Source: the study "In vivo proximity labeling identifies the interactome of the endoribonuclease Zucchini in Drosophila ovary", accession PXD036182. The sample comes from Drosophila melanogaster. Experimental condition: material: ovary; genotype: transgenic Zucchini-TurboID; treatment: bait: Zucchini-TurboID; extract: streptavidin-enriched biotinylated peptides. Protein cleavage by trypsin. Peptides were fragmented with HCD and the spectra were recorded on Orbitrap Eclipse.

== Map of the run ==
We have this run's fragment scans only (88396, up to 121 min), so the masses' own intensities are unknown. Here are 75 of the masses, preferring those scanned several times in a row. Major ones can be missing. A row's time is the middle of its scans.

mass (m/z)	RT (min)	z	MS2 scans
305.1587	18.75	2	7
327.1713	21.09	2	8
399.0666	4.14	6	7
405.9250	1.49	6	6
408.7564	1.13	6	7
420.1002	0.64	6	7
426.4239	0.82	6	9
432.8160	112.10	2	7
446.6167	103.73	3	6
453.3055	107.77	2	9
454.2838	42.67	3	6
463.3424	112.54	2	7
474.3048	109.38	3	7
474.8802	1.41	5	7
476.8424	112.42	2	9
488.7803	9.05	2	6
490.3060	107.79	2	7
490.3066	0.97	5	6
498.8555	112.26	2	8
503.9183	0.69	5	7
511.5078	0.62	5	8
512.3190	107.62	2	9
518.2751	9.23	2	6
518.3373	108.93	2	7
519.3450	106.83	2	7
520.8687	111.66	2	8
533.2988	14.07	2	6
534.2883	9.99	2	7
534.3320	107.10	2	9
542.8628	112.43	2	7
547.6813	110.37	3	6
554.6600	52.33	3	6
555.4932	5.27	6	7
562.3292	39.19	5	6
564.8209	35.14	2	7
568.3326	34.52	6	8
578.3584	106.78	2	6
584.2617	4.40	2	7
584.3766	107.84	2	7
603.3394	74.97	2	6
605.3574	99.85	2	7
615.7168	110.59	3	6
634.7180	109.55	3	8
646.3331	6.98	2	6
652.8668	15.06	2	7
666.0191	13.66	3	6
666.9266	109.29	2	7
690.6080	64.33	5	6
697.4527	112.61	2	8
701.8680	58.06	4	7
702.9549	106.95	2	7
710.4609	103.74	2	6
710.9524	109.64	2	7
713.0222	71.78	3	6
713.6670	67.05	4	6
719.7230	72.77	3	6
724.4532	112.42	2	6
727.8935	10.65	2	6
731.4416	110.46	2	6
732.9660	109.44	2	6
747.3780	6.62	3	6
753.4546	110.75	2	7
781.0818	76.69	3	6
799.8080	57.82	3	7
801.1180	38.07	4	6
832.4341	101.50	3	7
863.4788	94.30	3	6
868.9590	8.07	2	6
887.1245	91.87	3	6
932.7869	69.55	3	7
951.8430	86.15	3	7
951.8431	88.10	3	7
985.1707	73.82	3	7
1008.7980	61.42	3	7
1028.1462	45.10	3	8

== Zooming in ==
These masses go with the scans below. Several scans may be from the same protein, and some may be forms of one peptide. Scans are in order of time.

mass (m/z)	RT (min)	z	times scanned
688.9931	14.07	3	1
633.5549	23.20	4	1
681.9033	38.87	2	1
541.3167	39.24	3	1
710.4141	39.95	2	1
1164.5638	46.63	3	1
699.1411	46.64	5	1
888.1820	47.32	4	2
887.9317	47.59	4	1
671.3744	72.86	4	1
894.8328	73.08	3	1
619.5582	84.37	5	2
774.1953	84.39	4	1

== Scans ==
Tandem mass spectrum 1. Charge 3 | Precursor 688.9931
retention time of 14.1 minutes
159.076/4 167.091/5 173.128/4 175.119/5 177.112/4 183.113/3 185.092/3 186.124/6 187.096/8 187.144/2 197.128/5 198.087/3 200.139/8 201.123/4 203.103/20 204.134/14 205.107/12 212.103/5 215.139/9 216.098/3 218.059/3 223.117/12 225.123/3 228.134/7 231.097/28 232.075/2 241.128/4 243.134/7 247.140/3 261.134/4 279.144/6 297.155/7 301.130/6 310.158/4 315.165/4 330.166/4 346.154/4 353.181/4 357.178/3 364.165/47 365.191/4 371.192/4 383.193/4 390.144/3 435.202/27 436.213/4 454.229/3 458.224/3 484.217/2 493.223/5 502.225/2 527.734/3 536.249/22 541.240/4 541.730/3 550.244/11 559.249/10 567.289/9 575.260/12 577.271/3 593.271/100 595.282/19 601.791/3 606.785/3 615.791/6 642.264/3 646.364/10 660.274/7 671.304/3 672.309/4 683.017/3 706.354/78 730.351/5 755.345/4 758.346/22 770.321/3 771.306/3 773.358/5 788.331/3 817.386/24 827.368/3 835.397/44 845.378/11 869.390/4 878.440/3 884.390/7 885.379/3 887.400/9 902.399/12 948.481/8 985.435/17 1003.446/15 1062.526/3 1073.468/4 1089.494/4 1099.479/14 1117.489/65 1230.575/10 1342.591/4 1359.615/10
Assigned peaks: 204.134 [y2+]; 364.165 [y3+]; 435.202 [y4+]; 536.249 [y5+]; 593.271 [y6+]; 706.354 [y7+]; 835.397 [y8+]; 948.481 [y9+]; 1062.526 [y10+]; 231.097 [b2+]; 330.166 [b3+]; 458.224 [b4+]; 595.282 [b5+]; 758.346 [b6+]; 845.378 [b7+]; 902.399 [b8+]; 1003.446 [b9+]; 502.225 [b9++]; 1117.489 [b10+]; 559.249 [b10++]; 1230.575 [b11+]; 615.791 [b11++]; 1359.615 [b12+]; 186.124 [y2-H2O+]; 346.154 [y3-H2O+]; 575.260 [y6-H2O+]; 817.386 [y8-H2O+]; 601.791 [y12-H2O++]; 577.271 [b5-H2O+]; 827.368 [b7-H2O+]; 884.390 [b8-H2O+]; 885.379 [b8-NH3+]; 985.435 [b9-H2O+]; 493.223 [b9-H2O++]; 1099.479 [b10-H2O+]; 550.244 [b10-H2O++]; 606.785 [b11-H2O++]; 1342.591 [b12-NH3+]; 671.304 [b12-H2O++]; 203.103 [a2+]; 567.289 [a5+]; 730.351 [a6+]; 1089.494 [a10+]; 159.076 [int GT]; 198.087 [int TN-H2O]; 200.139 [int VQ-CO]; 215.139 [int IE-CO]; 216.098 [int TN]; 218.059 [int C[+57.0215]G]; 225.123 [int IE-H2O]; 228.134 [int VQ]; 232.075 [int AC[+57.0215]]; 243.134 [int IE]; 301.130 [int HY]; 357.178 [int EVQ]; 365.191 [int VQH]; 390.144 [int GTAC[+57.0215]]
Likeliest peptide: TEVQHYSGTNIELGTAC[+57.0215]GK
Chance of being right: 99%
Protein: Large ribosomal subunit protein eL30 (B5RIJ9)

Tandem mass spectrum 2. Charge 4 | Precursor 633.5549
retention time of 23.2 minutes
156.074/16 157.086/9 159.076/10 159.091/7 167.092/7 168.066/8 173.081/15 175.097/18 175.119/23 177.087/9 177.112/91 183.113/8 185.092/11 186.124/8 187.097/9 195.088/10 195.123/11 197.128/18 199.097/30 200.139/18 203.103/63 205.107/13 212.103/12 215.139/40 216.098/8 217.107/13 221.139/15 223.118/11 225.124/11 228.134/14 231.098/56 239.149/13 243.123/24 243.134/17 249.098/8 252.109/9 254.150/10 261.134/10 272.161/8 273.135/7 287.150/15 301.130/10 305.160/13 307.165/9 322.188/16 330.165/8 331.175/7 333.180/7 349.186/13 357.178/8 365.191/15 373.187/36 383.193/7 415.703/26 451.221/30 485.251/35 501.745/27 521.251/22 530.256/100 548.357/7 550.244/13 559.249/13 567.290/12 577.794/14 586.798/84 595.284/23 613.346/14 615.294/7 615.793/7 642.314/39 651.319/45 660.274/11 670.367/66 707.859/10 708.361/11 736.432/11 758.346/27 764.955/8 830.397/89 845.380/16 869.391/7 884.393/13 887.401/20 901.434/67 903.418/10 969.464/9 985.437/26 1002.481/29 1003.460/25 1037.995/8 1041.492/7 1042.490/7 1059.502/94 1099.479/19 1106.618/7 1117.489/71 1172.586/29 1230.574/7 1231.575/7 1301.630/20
Compared with scan 1, the neutral mass is about 466.23 Da heavier. Shared peaks include scan 1's b3+, b5+, b6+, b7+, b10+, b10++, b11+ and b11++. Shifted by that mass: that scan's y2+ to 670.367 (y5+ here), y3+ to 830.397 (y6+ here), y4+ to 901.434 (y7+ here), y5+ to 1002.481 (y8+ here), y6+ to 1059.502 (y9+ here).
Assigned peaks: 175.119 [y1+]; 322.188 [y2+]; 485.251 [y3+]; 613.346 [y4+]; 670.367 [y5+]; 830.397 [y6+]; 415.703 [y6++]; 901.434 [y7+]; 451.221 [y7++]; 1002.481 [y8+]; 501.745 [y8++]; 1059.502 [y9+]; 530.256 [y9++]; 1172.586 [y10+]; 586.798 [y10++]; 1301.630 [y11+]; 651.319 [y11++]; 707.859 [y12++]; 231.098 [b2+]; 330.165 [b3+]; 595.284 [b5+]; 758.346 [b6+]; 845.380 [b7+]; 1117.489 [b10+]; 559.249 [b10++]; 1230.574 [b11+]; 615.793 [b11++]; 305.160 [y2-NH3+]; 1041.492 [y9-H2O+]; 521.251 [y9-H2O++]; 577.794 [y10-H2O++]; 642.314 [y11-H2O++]; 884.393 [b8-H2O+]; 985.437 [b9-H2O+]; 1099.479 [b10-H2O+]; 550.244 [b10-H2O++]; 203.103 [a2+]; 567.290 [a5+]; 159.076 [int GT]; 186.124 [int GK]; 200.139 [int VQ-CO]; 215.139 [int IE-CO]; 216.098 [int TN]; 225.124 [int IE-H2O]; 228.134 [int VQ]; 243.134 [int IE]; 254.150 [int LGT-H2O]; 272.161 [int LGT]; 273.135 [int HY-CO]; 301.130 [int HY]; 349.186 [int GKY]; 357.178 [int EVQ]; 365.191 [int VQH]; 708.361 [y12++ isotope]; 1042.490 [y9-H2O+ isotope]; 1231.575 [b11+ isotope]
Likeliest peptide: TEVQHYSGTNIELGTAC[+57.0215]GKYFR
Chance of being right: 99%
Protein: Large ribosomal subunit protein eL30 (B5RIJ9)

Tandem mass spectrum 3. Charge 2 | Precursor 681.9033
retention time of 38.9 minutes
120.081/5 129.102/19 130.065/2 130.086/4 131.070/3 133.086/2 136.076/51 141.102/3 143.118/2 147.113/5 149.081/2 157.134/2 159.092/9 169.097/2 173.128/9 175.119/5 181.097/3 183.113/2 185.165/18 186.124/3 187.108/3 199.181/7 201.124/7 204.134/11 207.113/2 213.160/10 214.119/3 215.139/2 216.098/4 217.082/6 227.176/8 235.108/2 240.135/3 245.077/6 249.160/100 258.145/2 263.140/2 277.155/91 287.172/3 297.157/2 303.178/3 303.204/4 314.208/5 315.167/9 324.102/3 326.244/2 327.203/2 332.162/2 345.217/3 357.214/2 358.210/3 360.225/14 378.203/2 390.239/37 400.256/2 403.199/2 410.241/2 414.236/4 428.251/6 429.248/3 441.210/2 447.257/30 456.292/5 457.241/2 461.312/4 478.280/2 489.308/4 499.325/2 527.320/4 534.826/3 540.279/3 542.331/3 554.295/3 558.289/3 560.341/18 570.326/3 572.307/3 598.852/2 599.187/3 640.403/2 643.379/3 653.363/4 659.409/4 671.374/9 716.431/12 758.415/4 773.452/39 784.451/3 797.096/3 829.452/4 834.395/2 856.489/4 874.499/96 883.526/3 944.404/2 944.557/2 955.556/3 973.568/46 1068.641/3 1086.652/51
Assigned peaks: 147.113 [y1+]; 204.134 [y2+]; 303.204 [y3+]; 360.225 [y4+]; 447.257 [y5+]; 560.341 [y6+]; 659.409 [y7+]; 716.431 [y8+]; 773.452 [y9+]; 874.499 [y10+]; 973.568 [y11+]; 1086.652 [y12+]; 277.155 [b2+]; 390.239 [b3+]; 489.308 [b4+]; 129.102 [y1-H2O+]; 130.086 [y1-NH3+]; 186.124 [y2-H2O+]; 187.108 [y2-NH3+]; 429.248 [y5-H2O+]; 542.331 [y6-H2O+]; 856.489 [y10-H2O+]; 955.556 [y11-H2O+]; 478.280 [y11-H2O++]; 1068.641 [y12-H2O+]; 534.826 [y12-H2O++]; 249.160 [a2+]; 461.312 [a4+]; 173.128 [int VT-CO]; 183.113 [int VT-H2O]; 185.165 [int LV-CO]; 199.181 [int IL-CO]; 201.124 [int VT]; 213.160 [int LV]; 214.119 [int GGV]; 216.098 [int TGG]; 227.176 [int IL]; 240.135 [int VTG-H2O]; 258.145 [int VTG]; 314.208 [int LVT]; 315.167 [int VTGG]; 326.244 [int ILV]; 327.203 [int GGVI]; 357.214 [int GVIS]; 136.076 [immonium Y]
Likeliest peptide: YILVTGGVISGVGK
Chance of being right: 99%
Protein: CTP synthase (Ctps, Q9VUL1)

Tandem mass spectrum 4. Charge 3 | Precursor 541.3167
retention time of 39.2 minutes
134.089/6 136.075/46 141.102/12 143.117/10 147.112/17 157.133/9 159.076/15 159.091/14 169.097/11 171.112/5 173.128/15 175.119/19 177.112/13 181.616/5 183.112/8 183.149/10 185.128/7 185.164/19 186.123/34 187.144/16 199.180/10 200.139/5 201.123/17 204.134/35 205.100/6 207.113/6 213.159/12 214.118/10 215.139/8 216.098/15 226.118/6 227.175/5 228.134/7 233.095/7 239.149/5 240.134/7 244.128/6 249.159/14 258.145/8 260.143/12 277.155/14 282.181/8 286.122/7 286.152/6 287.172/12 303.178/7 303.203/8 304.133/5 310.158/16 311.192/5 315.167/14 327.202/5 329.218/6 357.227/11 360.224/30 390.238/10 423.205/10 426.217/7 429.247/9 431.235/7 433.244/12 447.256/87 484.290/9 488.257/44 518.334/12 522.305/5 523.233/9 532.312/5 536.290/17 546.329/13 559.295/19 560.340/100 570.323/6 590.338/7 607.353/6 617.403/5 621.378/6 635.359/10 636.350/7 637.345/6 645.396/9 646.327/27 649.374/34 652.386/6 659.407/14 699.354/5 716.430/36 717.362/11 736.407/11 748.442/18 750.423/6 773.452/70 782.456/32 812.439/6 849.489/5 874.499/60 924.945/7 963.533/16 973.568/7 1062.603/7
Relative to scan 3, this peptide measures about 259.14 Da heavier. Recurring here: scan 3's y4+, y5+, y6+, y7+, y8+, y9+, y10+ and y11+. Moved by the same mass: scan 3's b2+ to 536.290 (b4+ here), b3+ to 649.374 (b5+ here), b4+ to 748.442 (b6+ here).
Assigned peaks: 147.112 [y1+]; 204.134 [y2+]; 303.203 [y3+]; 360.224 [y4+]; 447.256 [y5+]; 560.340 [y6+]; 659.407 [y7+]; 716.430 [y8+]; 773.452 [y9+]; 874.499 [y10+]; 973.568 [y11+]; 260.143 [b2+]; 423.205 [b3+]; 536.290 [b4+]; 649.374 [b5+]; 748.442 [b6+]; 849.489 [b7+]; 963.533 [b9+]; 1062.603 [b10+]; 186.123 [y2-H2O+]; 429.247 [y5-H2O+]; 621.378 [a5+]; 159.076 [int TG]; 173.128 [int VT-CO]; 183.112 [int VT-H2O]; 185.164 [int LV-CO]; 199.180 [int IL-CO]; 201.123 [int VT]; 213.159 [int LV]; 214.118 [int GGV]; 216.098 [int TGG]; 226.118 [int SGV-H2O]; 227.175 [int IL]; 240.134 [int VTG-H2O]; 244.128 [int SGV]; 249.159 [int YI-CO]; 258.145 [int VTG]; 277.155 [int YI]; 315.167 [int VTGG]; 327.202 [int GGVI]; 390.238 [int YIL]; 518.334 [int KYIL]; 136.075 [immonium Y]
Likeliest peptide: MKYILVTGGVISGVGK
Chance of being right: 99%
Protein: CTP synthase (Ctps, Q9VUL1)
Probably mixed in: MTALKKALIC[+57.0215]TVLASAGQQR/4 at m/z 540.81, with 175.119 [y1+]; 233.095 [b2+]; 303.178 [y2+]; 304.133 [b3+]; 431.235 [y3+]; 488.257 [y4+]; 559.295 [y5+]; 646.327 [y6+]; 717.362 [y7+]

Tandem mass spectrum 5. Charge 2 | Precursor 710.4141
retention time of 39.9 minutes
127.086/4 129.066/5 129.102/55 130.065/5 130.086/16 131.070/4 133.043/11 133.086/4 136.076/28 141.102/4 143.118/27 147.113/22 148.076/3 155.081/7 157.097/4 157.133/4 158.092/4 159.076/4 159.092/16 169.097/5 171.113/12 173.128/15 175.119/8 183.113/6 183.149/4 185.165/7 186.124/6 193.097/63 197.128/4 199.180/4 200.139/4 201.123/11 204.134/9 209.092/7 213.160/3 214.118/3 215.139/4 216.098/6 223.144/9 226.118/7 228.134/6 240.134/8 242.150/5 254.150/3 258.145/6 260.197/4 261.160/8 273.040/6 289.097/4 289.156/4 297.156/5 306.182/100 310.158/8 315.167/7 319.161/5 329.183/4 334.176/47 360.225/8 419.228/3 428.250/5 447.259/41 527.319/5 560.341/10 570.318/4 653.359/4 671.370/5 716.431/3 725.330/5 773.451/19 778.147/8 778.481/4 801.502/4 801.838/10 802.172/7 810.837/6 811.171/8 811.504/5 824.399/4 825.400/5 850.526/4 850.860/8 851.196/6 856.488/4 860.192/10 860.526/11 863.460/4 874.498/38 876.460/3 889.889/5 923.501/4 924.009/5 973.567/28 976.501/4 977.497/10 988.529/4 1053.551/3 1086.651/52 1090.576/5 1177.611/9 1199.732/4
Compared with scan 3, the neutral mass is about 57.02 Da heavier. Recurring here: that scan's y1+, y2+, y4+, y6+, y8+, y9+, y10+ and y12+. Shifted by that mass: scan 3's b2+ to 334.176, b3+ to 447.259.
Assigned peaks: 147.113 [y1+]; 204.134 [y2+]; 360.225 [y4+]; 560.341 [y6+]; 716.431 [y8+]; 773.451 [y9+]; 874.498 [y10+]; 1086.651 [y12+]; 1199.732 [y13+]; 334.176 [b2+]; 447.259 [b3+]; 973.567 [b9+]; 129.102 [y1-H2O+]; 130.086 [y1-NH3+]; 186.124 [y2-H2O+]; 856.488 [y10-H2O+]; 193.097 [a1+]; 306.182 [a2+]; 157.097 [int GV]; 159.076 [int TG]; 173.128 [int VT-CO]; 183.113 [int VT-H2O]; 185.165 [int LV-CO]; 201.123 [int VT]; 213.160 [int LV]; 214.118 [int GGV]; 216.098 [int TGG]; 240.134 [int VTG-H2O]; 258.145 [int VTG]; 315.167 [int VTGG]; 136.076 [immonium Y]
Likeliest peptide: [+57.0215]-YILVTGGVISGVGK
Chance of being right: 85%
Next best: something unlisted 15%
Protein: CTP synthase (Ctps, Q9VUL1)

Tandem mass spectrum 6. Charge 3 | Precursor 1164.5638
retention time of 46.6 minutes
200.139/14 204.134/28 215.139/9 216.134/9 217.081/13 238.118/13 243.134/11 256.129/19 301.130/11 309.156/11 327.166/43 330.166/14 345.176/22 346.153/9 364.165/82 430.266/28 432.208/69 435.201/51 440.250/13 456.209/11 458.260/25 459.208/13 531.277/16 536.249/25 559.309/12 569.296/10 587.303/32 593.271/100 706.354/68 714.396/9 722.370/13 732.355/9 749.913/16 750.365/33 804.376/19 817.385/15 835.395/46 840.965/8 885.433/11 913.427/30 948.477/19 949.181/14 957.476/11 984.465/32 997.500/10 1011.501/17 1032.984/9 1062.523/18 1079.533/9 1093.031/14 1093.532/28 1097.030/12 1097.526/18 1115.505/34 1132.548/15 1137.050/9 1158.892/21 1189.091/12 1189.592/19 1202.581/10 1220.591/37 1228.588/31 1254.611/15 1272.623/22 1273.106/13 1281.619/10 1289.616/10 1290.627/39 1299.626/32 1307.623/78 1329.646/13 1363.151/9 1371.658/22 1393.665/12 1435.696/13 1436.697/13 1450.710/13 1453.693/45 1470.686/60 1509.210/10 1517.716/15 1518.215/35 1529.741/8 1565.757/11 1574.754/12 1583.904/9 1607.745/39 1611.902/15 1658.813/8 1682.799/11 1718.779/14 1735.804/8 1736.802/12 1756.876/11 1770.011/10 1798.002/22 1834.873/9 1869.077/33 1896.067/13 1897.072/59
Against scan 1, this peptide measures about 1426.71 Da heavier. Recurring here: scan 1's y3+, y4+, y5+, y6+, y7+, y8+, y9+ and y10+. Moved by the same mass: that scan's b3+ to 1756.876 (b15+ here).
Assigned peaks: 204.134 [y2+]; 364.165 [y3+]; 435.201 [y4+]; 536.249 [y5+]; 593.271 [y6+]; 706.354 [y7+]; 835.395 [y8+]; 948.477 [y9+]; 1062.523 [y10+]; 1220.591 [y12+]; 1307.623 [y13+]; 1470.686 [y14+]; 1607.745 [y15+]; 804.376 [y15++]; 1735.804 [y16+]; 1834.873 [y17+]; 1032.984 [y19++]; 1097.030 [y20++]; 1132.548 [y21++]; 1189.091 [y22++]; 1254.611 [y23++]; 1371.658 [y25++]; 1517.716 [y27++]; 216.134 [b2+]; 345.176 [b3+]; 458.260 [b4+]; 587.303 [b5+]; 750.365 [b6+]; 913.427 [b7+]; 984.465 [b8+]; 1115.505 [b9+]; 1228.588 [b10+]; 1299.626 [b11+]; 1756.876 [b15+]; 1011.501 [b17++]; 1093.031 [b18++]; 1393.665 [b24++]; 346.153 [y3-H2O+]; 817.385 [y8-H2O+]; 1202.581 [y12-H2O+]; 1289.616 [y13-H2O+]; 1718.779 [y16-NH3+]; 1363.151 [y25-NH3++]; 1509.210 [y27-NH3++]; 327.166 [b3-H2O+]; 440.250 [b4-H2O+]; 569.296 [b5-H2O+]; 732.355 [b6-H2O+]; 1281.619 [b11-H2O+]; 430.266 [a4+]; 559.309 [a5+]; 722.370 [a6+]; 885.433 [a7+]; 1158.892 [p-NH3+++]; 200.139 [int AK]; 215.139 [int EI-CO]; 217.081 [int SE]; 243.134 [int EI]; 301.130 [int HY]; 330.166 [int SEI]; 459.208 [int SEIE]; 1093.532 [b18++ isotope]; 1097.526 [y20++ isotope]; 1189.592 [y22++ isotope]; 1518.215 [y27++ isotope]; 1736.802 [y16+ isotope]
Likeliest peptide: KSEIEYYAMLAKTEVQHYSGTNIELGTAC[+57.0215]GK
Chance of being right: 99%
Protein: Large ribosomal subunit protein eL30 (B5RIJ9)

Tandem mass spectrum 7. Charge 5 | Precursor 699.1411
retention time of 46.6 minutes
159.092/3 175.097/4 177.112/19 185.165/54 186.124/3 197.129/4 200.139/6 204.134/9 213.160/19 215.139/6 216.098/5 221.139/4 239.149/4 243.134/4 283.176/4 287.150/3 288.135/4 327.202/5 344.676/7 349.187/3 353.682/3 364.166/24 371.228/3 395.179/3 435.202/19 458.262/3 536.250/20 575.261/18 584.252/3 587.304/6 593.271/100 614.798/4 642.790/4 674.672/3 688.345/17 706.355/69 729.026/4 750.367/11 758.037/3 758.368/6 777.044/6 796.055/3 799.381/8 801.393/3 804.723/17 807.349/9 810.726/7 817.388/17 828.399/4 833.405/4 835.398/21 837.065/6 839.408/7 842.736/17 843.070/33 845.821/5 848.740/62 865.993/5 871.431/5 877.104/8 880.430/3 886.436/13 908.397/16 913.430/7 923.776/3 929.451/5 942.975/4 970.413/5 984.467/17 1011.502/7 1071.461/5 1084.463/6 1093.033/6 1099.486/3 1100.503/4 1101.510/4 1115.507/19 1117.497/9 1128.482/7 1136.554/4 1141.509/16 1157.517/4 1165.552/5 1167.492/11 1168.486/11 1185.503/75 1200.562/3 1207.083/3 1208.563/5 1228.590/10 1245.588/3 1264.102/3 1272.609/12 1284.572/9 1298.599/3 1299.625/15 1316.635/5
Same neutral mass as scan 6, at another charge and at about the same time. The peaks in common include that scan's b18++, y2+, y3+, y4+, y5+, y6+, y7+ and y8+.
Assigned peaks: 204.134 [y2+]; 364.166 [y3+]; 435.202 [y4+]; 536.250 [y5+]; 593.271 [y6+]; 706.355 [y7+]; 353.682 [y7++]; 835.398 [y8+]; 458.262 [b4+]; 587.304 [b5+]; 750.367 [b6+]; 913.430 [b7+]; 984.467 [b8+]; 1115.507 [b9+]; 1228.590 [b10+]; 614.798 [b10++]; 1299.625 [b11+]; 942.975 [b16++]; 1011.502 [b17++]; 674.672 [b17+++]; 1093.033 [b18++]; 729.026 [b18+++]; 1136.554 [b19++]; 758.037 [b19+++]; 777.044 [b20+++]; 810.726 [b21+++]; 1272.609 [b22++]; 848.740 [b22+++]; 886.436 [b23+++]; 929.451 [b24+++]; 186.124 [y2-H2O+]; 575.261 [y6-H2O+]; 288.135 [y6-H2O++]; 688.345 [y7-H2O+]; 344.676 [y7-H2O++]; 817.388 [y8-H2O+]; 1207.083 [b21-NH3++]; 1264.102 [b22-NH3++]; 200.139 [int AK]; 215.139 [int EI-CO]; 216.098 [int TN]; 243.134 [int EI]; 758.368 [b19+++ isotope]
Likeliest peptide: KSEIEYYAMLAKTEVQHYSGTNIELGTAC[+57.0215]GK
Chance of being right: 99%
Protein: Large ribosomal subunit protein eL30 (B5RIJ9)

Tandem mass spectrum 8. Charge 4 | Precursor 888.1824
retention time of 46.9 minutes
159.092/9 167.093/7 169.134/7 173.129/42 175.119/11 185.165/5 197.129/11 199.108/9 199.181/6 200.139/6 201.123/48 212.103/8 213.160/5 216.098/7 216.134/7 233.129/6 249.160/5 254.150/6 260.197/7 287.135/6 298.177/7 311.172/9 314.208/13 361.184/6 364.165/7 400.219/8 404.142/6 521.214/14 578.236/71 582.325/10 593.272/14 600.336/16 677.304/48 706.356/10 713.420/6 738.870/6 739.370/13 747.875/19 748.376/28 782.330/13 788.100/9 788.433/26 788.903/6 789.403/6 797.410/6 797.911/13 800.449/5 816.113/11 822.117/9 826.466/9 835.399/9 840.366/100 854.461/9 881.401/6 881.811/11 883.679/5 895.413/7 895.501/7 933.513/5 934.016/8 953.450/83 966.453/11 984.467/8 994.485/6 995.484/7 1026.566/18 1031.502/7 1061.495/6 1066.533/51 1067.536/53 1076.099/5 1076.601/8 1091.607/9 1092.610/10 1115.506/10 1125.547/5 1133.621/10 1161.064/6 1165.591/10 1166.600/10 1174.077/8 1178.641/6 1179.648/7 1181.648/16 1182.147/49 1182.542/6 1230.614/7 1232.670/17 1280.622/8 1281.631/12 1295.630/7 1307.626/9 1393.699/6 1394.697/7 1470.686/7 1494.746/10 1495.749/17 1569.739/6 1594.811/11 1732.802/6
Assigned peaks: 364.165 [y3+]; 593.272 [y6+]; 706.356 [y7+]; 835.399 [y8+]; 1307.626 [y13+]; 1470.686 [y14+]; 1031.502 [y27+++]; 216.134 [b2+]; 984.467 [b8+]; 748.376 [b18+++]; 199.108 [b2-NH3+]; 895.413 [b7-H2O+]; 966.453 [b8-H2O+]; 883.679 [p-H2O++++]
Likeliest peptide: KSEIEYYAM[+15.9949]LAK[+42.0470]TEVQHYSGTNIELGTAC[+57.0215]GK
Chance of being right: 35%
Next best: something unlisted 65%
Protein: Large ribosomal subunit protein eL30 (B5RIJ9), if the peptide is right

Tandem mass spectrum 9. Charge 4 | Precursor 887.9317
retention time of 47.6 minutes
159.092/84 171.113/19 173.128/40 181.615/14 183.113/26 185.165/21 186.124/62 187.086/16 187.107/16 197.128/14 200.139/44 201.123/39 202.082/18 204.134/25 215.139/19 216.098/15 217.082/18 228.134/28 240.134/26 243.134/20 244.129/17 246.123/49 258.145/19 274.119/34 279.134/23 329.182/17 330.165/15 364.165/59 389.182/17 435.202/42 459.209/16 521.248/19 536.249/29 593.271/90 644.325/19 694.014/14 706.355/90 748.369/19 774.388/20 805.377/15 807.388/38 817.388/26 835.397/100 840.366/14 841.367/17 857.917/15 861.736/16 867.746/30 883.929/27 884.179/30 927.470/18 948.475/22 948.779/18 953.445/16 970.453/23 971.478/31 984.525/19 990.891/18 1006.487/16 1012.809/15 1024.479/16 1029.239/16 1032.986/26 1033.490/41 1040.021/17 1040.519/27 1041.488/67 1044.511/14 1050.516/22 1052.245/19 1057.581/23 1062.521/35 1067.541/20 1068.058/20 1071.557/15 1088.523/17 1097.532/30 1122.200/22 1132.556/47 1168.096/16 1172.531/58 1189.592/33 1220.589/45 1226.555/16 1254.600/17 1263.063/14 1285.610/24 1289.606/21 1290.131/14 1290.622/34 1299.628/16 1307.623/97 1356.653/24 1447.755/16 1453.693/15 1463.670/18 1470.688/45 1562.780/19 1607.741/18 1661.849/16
Against scan 6, the neutral mass is about 57.03 Da heavier. Shared peaks include that scan's y9+, y10+, y12+, y13+, y14+, y15+, y19++ and y21++. Shifted by that mass: that scan's b5+ to 644.325, b6+ to 807.388, b7+ to 970.453, b8+ to 1041.488, b9+ to 1172.531.
Assigned peaks: 204.134 [y2+]; 364.165 [y3+]; 435.202 [y4+]; 536.249 [y5+]; 593.271 [y6+]; 706.355 [y7+]; 835.397 [y8+]; 948.475 [y9+]; 1062.521 [y10+]; 1220.589 [y12+]; 1307.623 [y13+]; 1470.688 [y14+]; 1607.741 [y15+]; 1032.986 [y19++]; 1132.556 [y21++]; 1290.131 [y24++]; 258.145 [b4++]; 644.325 [b5+]; 807.388 [b6+]; 970.453 [b7+]; 1041.488 [b8+]; 521.248 [b8++]; 1172.531 [b9+]; 1285.610 [b10+]; 1356.653 [b11+]; 857.917 [b14++]; 971.478 [b16++]; 1040.021 [b17++]; 867.746 [b22+++]; 186.124 [y2-H2O+]; 187.107 [y2-NH3+]; 817.388 [y8-H2O+]; 1044.511 [y10-H2O+]; 1289.606 [y13-H2O+]; 1088.523 [y20-NH3++]; 171.113 [int LG]; 200.139 [int AK]; 215.139 [int EI-CO]; 216.098 [int TN]; 217.082 [int SE]; 228.134 [int VQ]; 243.134 [int EI]; 329.182 [int TNI]; 330.165 [int SEI]; 459.209 [int SEIE]; 1033.490 [y19++ isotope]; 1040.519 [b17++ isotope]; 1290.622 [y24++ isotope]
Likeliest peptide: K[+57.0215]SEIEYYAMLAKTEVQHYSGTNIELGTAC[+57.0215]GK
Chance of being right: 80%
Next best: something unlisted 20%
Protein: Large ribosomal subunit protein eL30 (B5RIJ9), if the peptide is right

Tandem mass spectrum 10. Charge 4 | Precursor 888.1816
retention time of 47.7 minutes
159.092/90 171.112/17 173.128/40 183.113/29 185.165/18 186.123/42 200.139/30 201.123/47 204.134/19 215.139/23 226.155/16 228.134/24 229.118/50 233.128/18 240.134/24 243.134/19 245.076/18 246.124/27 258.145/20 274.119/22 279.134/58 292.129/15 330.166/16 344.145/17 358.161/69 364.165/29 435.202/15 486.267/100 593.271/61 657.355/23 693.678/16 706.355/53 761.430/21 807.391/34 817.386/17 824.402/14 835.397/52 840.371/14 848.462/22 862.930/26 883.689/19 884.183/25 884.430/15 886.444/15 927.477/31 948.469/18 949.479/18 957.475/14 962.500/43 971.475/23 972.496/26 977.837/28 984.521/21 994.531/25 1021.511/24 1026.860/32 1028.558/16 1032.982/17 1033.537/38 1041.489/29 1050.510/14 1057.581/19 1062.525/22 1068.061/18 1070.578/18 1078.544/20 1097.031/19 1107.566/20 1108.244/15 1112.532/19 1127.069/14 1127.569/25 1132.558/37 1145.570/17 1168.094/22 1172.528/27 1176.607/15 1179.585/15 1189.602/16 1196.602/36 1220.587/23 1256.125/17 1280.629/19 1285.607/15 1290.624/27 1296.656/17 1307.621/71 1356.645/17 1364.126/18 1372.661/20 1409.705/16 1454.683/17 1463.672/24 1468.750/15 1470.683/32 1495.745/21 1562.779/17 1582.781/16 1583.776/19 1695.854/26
Against scan 6, this peptide measures about 58.03 Da heavier. Shared peaks include scan 6's y8+, y10+, y12+, y13+, y14+, y19++, y20++ and y21++.
Assigned peaks: 204.134 [y2+]; 364.165 [y3+]; 435.202 [y4+]; 593.271 [y6+]; 706.355 [y7+]; 835.397 [y8+]; 1062.525 [y10+]; 1220.587 [y12+]; 1307.621 [y13+]; 1470.683 [y14+]; 1032.982 [y19++]; 1097.031 [y20++]; 1132.558 [y21++]; 171.112 [b1+]; 258.145 [b2+]; 186.123 [y2-H2O+]; 817.386 [y8-H2O+]; 1145.570 [y11-H2O+]; 240.134 [b2-H2O+]; 330.166 [int SEI]
Likeliest peptide: [+42.0106]-KSEIEYYAM[+15.9949]LAKTEVQHYSGTNIELGTAC[+57.0215]GK
Chance of being right: 80%
Next best: K[+42.0106]SEIEYYAM[+15.9949]LAKTEVQHYSGTNIELGTAC[+57.0215]GK 20%
Localization is not certain.
Protein: Large ribosomal subunit protein eL30 (B5RIJ9)

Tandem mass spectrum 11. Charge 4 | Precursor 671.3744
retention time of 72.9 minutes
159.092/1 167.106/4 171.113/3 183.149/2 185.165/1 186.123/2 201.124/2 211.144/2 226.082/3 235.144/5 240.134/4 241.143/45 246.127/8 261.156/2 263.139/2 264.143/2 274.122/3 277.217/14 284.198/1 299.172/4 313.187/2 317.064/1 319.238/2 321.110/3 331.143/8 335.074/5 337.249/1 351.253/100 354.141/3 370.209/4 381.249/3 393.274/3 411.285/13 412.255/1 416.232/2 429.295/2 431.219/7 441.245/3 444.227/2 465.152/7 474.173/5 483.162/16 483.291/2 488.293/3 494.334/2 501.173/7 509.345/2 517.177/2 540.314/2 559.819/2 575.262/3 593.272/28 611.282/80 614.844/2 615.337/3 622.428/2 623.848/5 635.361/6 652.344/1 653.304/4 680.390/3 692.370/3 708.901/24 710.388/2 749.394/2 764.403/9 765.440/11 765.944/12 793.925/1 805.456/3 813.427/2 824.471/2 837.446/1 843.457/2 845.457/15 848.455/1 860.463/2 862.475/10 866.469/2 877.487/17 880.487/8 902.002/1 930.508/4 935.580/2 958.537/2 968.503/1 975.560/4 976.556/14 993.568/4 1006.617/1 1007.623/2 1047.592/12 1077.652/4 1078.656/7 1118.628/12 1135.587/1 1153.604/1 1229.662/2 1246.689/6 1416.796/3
Assigned peaks: 261.156 [y2+]; 488.293 [y4+]; 635.361 [y5+]; 764.403 [y6+]; 877.487 [y7+]; 976.556 [y8+]; 1047.592 [y9+]; 1118.628 [y10+]; 559.819 [y10++]; 1246.689 [y11+]; 623.848 [y11++]; 416.232 [y11+++]; 680.390 [y12++]; 1416.796 [y13+]; 708.901 [y13++]; 765.440 [y14++]; 845.457 [y15++]; 902.002 [y16++]; 930.508 [y17++]; 710.388 [b6+]; 880.487 [b8+]; 993.568 [b9+]; 1153.604 [b10+]; 860.463 [y7-NH3+]; 958.537 [y8-H2O+]; 1229.662 [y11-NH3+]; 614.844 [y11-H2O++]; 615.337 [y11-NH3++]; 226.082 [b2-H2O+]; 354.141 [b3-H2O+]; 692.370 [b6-H2O+]; 805.456 [b7-H2O+]; 862.475 [b8-H2O+]; 975.560 [b9-H2O+]; 1135.587 [b10-H2O+]; 284.198 [int LLG]; 299.172 [int GLQ]; 313.187 [int LQA]; 331.143 [int GIC[+57.0215]]; 370.209 [int GLQA]; 381.249 [int PLLG]; 412.255 [int LGLQ]; 444.227 [int LGIC[+57.0215]]; 494.334 [int PLLGI]; 765.944 [y14++ isotope]
Likeliest peptide: ENQKPLLGIC[+57.0215]LGLQAAVIEFARNK
Chance of being right: 99%
Protein: CTP synthase (Ctps, Q9VUL1)

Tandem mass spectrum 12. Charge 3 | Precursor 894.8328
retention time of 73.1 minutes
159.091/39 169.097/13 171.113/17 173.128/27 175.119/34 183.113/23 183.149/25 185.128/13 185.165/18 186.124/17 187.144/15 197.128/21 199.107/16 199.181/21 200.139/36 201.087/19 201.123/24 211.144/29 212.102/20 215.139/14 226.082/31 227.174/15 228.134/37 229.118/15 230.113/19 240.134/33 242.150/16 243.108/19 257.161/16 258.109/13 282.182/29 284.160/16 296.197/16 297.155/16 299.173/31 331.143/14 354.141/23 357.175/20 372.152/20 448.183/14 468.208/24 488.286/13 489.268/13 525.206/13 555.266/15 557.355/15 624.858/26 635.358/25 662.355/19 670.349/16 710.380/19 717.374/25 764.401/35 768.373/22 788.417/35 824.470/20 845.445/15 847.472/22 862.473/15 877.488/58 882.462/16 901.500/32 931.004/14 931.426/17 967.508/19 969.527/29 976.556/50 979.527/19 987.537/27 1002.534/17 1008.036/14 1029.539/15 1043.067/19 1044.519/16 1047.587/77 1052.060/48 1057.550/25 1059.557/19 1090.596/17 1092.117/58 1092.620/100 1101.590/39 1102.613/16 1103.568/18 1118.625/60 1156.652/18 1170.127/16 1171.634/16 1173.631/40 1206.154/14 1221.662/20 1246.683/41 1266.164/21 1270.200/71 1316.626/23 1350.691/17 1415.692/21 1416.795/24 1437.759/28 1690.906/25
The same neutral mass as scan 11, in a different charge state and at about the same time. Shared peaks include scan 11's y6+, y7+, y8+, y9+, y10+, y11+, y13+ and y15++.
Assigned peaks: 488.286 [y4+]; 635.358 [y5+]; 764.401 [y6+]; 877.488 [y7+]; 976.556 [y8+]; 1047.587 [y9+]; 1118.625 [y10+]; 1246.683 [y11+]; 1416.795 [y13+]; 845.445 [y15++]; 1092.117 [y20++]; 372.152 [b3+]; 710.380 [b6+]; 662.355 [b12++]; 1101.590 [y10-NH3+]; 226.082 [b2-H2O+]; 354.141 [b3-H2O+]; 862.473 [b8-H2O+]; 242.150 [int AAV]; 299.173 [int GLQ]; 331.143 [int GIC[+57.0215]]; 489.268 [int VIEF]; 1092.620 [y20++ isotope]
Likeliest peptide: ENQKPLLGIC[+57.0215]LGLQAAVIEFARNK
Chance of being right: 99%
Protein: CTP synthase (Ctps, Q9VUL1)

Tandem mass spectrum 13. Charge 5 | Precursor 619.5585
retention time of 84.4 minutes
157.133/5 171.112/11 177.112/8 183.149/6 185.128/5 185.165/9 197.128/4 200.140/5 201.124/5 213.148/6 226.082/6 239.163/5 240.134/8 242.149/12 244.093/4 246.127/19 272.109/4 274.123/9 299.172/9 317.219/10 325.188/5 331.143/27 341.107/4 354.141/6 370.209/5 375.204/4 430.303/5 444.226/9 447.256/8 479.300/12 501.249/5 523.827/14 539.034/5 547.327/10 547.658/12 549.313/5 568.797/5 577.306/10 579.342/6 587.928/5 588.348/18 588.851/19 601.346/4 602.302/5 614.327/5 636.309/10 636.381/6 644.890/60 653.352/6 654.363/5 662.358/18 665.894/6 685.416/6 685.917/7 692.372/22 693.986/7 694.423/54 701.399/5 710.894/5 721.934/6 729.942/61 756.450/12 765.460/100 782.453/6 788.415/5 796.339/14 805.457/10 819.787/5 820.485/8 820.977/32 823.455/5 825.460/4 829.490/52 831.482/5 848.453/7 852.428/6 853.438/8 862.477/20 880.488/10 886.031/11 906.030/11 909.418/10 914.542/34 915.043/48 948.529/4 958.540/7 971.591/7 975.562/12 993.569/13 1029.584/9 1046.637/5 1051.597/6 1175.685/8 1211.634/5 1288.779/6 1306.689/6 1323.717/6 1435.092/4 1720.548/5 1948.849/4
Relative to scan 12, this peptide measures about 411.28 Da heavier. The peaks in common include that scan's b12++. Shifted by that mass: that scan's y5+ to 1046.637 (y9+ here), y6+ to 1175.685 (y10+ here), y7+ to 1288.779 (y11+ here).
Assigned peaks: 317.219 [y3+]; 430.303 [y4+]; 1046.637 [y9+]; 523.827 [y9++]; 1175.685 [y10+]; 588.348 [y10++]; 1288.779 [y11+]; 644.890 [y11++]; 694.423 [y12++]; 729.942 [y13++]; 765.460 [y14++]; 829.490 [y15++]; 886.031 [y16++]; 914.542 [y17++]; 244.093 [b2+]; 880.488 [b8+]; 993.569 [b9+]; 577.306 [b10++]; 1323.717 [b12+]; 662.358 [b12++]; 579.342 [y10-H2O++]; 636.381 [y11-NH3++]; 685.416 [y12-H2O++]; 685.917 [y12-NH3++]; 756.450 [y14-H2O++]; 820.485 [y15-H2O++]; 820.977 [y15-NH3++]; 906.030 [y17-NH3++]; 226.082 [b2-H2O+]; 354.141 [b3-H2O+]; 692.372 [b6-H2O+]; 805.457 [b7-H2O+]; 862.477 [b8-H2O+]; 975.562 [b9-H2O+]; 568.797 [b10-NH3++]; 1306.689 [b12-NH3+]; 653.352 [b12-H2O++]; 171.112 [int LG]; 242.149 [int LQ]; 246.127 [int IC[+57.0215]-CO]; 274.123 [int IC[+57.0215]]; 299.172 [int GLQ]; 331.143 [int GIC[+57.0215]]; 370.209 [int GLQA]; 444.226 [int LGIC[+57.0215]]; 654.363 [int PLLGIC[+57.0215]]; 588.851 [y10++ isotope]; 915.043 [y17++ isotope]
Likeliest peptide: ENQKPLLGIC[+57.0215]LGLQAAVIEFARNKLGLK
Chance of being right: 99%
Protein: CTP synthase (Ctps, Q9VUL1)

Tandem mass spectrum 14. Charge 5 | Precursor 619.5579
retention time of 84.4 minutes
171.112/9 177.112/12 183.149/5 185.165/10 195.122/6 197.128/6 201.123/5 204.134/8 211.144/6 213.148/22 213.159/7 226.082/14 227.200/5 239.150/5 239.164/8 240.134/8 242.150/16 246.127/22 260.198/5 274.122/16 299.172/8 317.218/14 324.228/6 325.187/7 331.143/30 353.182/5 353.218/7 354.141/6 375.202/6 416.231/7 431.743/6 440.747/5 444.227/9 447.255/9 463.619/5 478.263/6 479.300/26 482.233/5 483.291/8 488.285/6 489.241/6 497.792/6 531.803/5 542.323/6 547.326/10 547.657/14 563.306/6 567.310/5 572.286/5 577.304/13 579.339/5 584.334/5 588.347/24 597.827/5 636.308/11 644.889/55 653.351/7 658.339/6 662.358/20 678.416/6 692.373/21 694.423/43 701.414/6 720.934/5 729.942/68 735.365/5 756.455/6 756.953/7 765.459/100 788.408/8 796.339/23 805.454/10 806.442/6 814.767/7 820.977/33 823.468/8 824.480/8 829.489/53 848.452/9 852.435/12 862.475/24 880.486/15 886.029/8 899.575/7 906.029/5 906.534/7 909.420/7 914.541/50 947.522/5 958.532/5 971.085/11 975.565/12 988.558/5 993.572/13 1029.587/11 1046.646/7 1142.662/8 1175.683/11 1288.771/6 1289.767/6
Same precursor as scan 13 and at about the same time. Recurring here: scan 13's y11+, y11++, y12++, y13++, y14++, y15++, y16++ and y17++.
Assigned peaks: 260.198 [y2+]; 317.218 [y3+]; 899.575 [y8+]; 1046.646 [y9+]; 1175.683 [y10+]; 588.347 [y10++]; 1288.771 [y11+]; 644.889 [y11++]; 694.423 [y12++]; 729.942 [y13++]; 765.459 [y14++]; 829.489 [y15++]; 886.029 [y16++]; 914.541 [y17++]; 971.085 [y18++]; 823.468 [b7+]; 880.486 [b8+]; 440.747 [b8++]; 993.572 [b9+]; 577.304 [b10++]; 662.358 [b12++]; 579.339 [y10-H2O++]; 720.934 [y13-H2O++]; 756.455 [y14-H2O++]; 756.953 [y14-NH3++]; 820.977 [y15-NH3++]; 906.029 [y17-NH3++]; 226.082 [b2-H2O+]; 354.141 [b3-H2O+]; 482.233 [b4-H2O+]; 692.373 [b6-H2O+]; 805.454 [b7-H2O+]; 806.442 [b7-NH3+]; 862.475 [b8-H2O+]; 431.743 [b8-H2O++]; 975.565 [b9-H2O+]; 488.285 [b9-H2O++]; 653.351 [b12-H2O++]; 171.112 [int LG]; 183.149 [int PL-CO]; 185.165 [int VI-CO]; 211.144 [int PL]; 213.159 [int VI]; 242.150 [int LQ]; 246.127 [int IC[+57.0215]-CO]; 274.122 [int IC[+57.0215]]; 299.172 [int GLQ]; 324.228 [int PLL]; 331.143 [int GIC[+57.0215]]; 444.227 [int LGIC[+57.0215]]; 906.534 [y17-NH3++ isotope]; 1289.767 [y11+ isotope]
Likeliest peptide: ENQKPLLGIC[+57.0215]LGLQAAVIEFARNKLGLK
Chance of being right: 99%
Protein: CTP synthase (Ctps, Q9VUL1)

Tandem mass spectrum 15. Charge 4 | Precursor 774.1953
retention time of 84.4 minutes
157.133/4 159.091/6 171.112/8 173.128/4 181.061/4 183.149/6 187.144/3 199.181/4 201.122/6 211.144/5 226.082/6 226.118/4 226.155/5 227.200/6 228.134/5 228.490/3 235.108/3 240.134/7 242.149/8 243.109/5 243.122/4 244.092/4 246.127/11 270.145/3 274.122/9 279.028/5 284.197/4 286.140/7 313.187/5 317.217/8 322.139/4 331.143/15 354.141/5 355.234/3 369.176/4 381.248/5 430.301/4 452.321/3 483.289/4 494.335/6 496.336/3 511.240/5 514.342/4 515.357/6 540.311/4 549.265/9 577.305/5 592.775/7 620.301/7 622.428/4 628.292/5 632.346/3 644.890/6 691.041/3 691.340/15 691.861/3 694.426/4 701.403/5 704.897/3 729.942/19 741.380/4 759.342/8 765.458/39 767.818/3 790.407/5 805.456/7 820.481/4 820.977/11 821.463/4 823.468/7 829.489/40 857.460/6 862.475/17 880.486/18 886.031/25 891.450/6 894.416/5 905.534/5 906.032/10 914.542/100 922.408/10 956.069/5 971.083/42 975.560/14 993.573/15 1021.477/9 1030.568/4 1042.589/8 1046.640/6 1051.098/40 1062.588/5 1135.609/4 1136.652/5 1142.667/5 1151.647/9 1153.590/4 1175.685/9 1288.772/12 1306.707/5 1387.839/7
The same neutral mass as scan 14, at another charge and at about the same time. The peaks in common include scan 14's y11++, y12++, y13++, y14++, y15++, y16++, y17++ and y18++.
Assigned peaks: 317.217 [y3+]; 430.301 [y4+]; 1046.640 [y9+]; 1175.685 [y10+]; 1288.772 [y11+]; 644.890 [y11++]; 1387.839 [y12+]; 694.426 [y12++]; 729.942 [y13++]; 765.458 [y14++]; 829.489 [y15++]; 886.031 [y16++]; 914.542 [y17++]; 971.083 [y18++]; 1051.098 [y19++]; 244.092 [b2+]; 823.468 [b7+]; 880.486 [b8+]; 993.573 [b9+]; 1153.590 [b10+]; 577.305 [b10++]; 820.481 [y15-H2O++]; 820.977 [y15-NH3++]; 905.534 [y17-H2O++]; 906.032 [y17-NH3++]; 1042.589 [y19-NH3++]; 226.082 [b2-H2O+]; 354.141 [b3-H2O+]; 805.456 [b7-H2O+]; 862.475 [b8-H2O+]; 975.560 [b9-H2O+]; 171.112 [int LG]; 183.149 [int PL-CO]; 211.144 [int PL]; 226.155 [int KP]; 242.149 [int LQ]; 243.109 [int NQ]; 246.127 [int IC[+57.0215]-CO]; 274.122 [int IC[+57.0215]]; 284.197 [int LLG]; 313.187 [int LQA]; 331.143 [int GIC[+57.0215]]; 355.234 [int AAVI]; 381.248 [int PLLG]; 452.321 [int KPLL]; 494.335 [int PLLGI]
Likeliest peptide: ENQKPLLGIC[+57.0215]LGLQAAVIEFARNKLGLK
Chance of being right: 99%
Protein: CTP synthase (Ctps, Q9VUL1)

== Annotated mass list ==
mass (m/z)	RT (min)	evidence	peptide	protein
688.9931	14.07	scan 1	TEVQHYSGTNIELGTAC[+57.0215]GK	Large ribosomal subunit protein eL30 (B5RIJ9)
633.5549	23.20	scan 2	TEVQHYSGTNIELGTAC[+57.0215]GKYFR	Large ribosomal subunit protein eL30 (B5RIJ9)
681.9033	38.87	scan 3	YILVTGGVISGVGK	Ctps
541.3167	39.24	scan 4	MKYILVTGGVISGVGK	Ctps
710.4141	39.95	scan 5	[+57.0215]-YILVTGGVISGVGK	Ctps
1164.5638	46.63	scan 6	KSEIEYYAMLAKTEVQHYSGTNIELGTAC[+57.0215]GK	Large ribosomal subunit protein eL30 (B5RIJ9)
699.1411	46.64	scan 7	KSEIEYYAMLAKTEVQHYSGTNIELGTAC[+57.0215]GK	Large ribosomal subunit protein eL30 (B5RIJ9)
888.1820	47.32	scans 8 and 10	[+42.0106]-KSEIEYYAM[+15.9949]LAKTEVQHYSGTNIELGTAC[+57.0215]GK (site uncertain)	Large ribosomal subunit protein eL30 (B5RIJ9)
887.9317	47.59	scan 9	K[+57.0215]SEIEYYAMLAKTEVQHYSGTNIELGTAC[+57.0215]GK (uncertain)	Large ribosomal subunit protein eL30 (B5RIJ9), if the peptide is right
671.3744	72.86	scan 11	ENQKPLLGIC[+57.0215]LGLQAAVIEFARNK	Ctps
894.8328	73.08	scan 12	ENQKPLLGIC[+57.0215]LGLQAAVIEFARNK	Ctps
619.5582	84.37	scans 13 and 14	ENQKPLLGIC[+57.0215]LGLQAAVIEFARNKLGLK	Ctps
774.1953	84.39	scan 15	ENQKPLLGIC[+57.0215]LGLQAAVIEFARNKLGLK	Ctps

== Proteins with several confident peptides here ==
- Scans 1, 2, 6, 7 and 10: 3 peptides of Large ribosomal subunit protein eL30 (B5RIJ9). These scans cover residues 76-109 of its 130 residues. Scans 8 and 9 may belong here too.
- Scans 3, 4, 5, 11, 12, 13, 14 and 15: 4 peptides of CTP synthase (Ctps, Q9VUL1). These scans cover residues 1-16 and 390-417 of its 627 residues.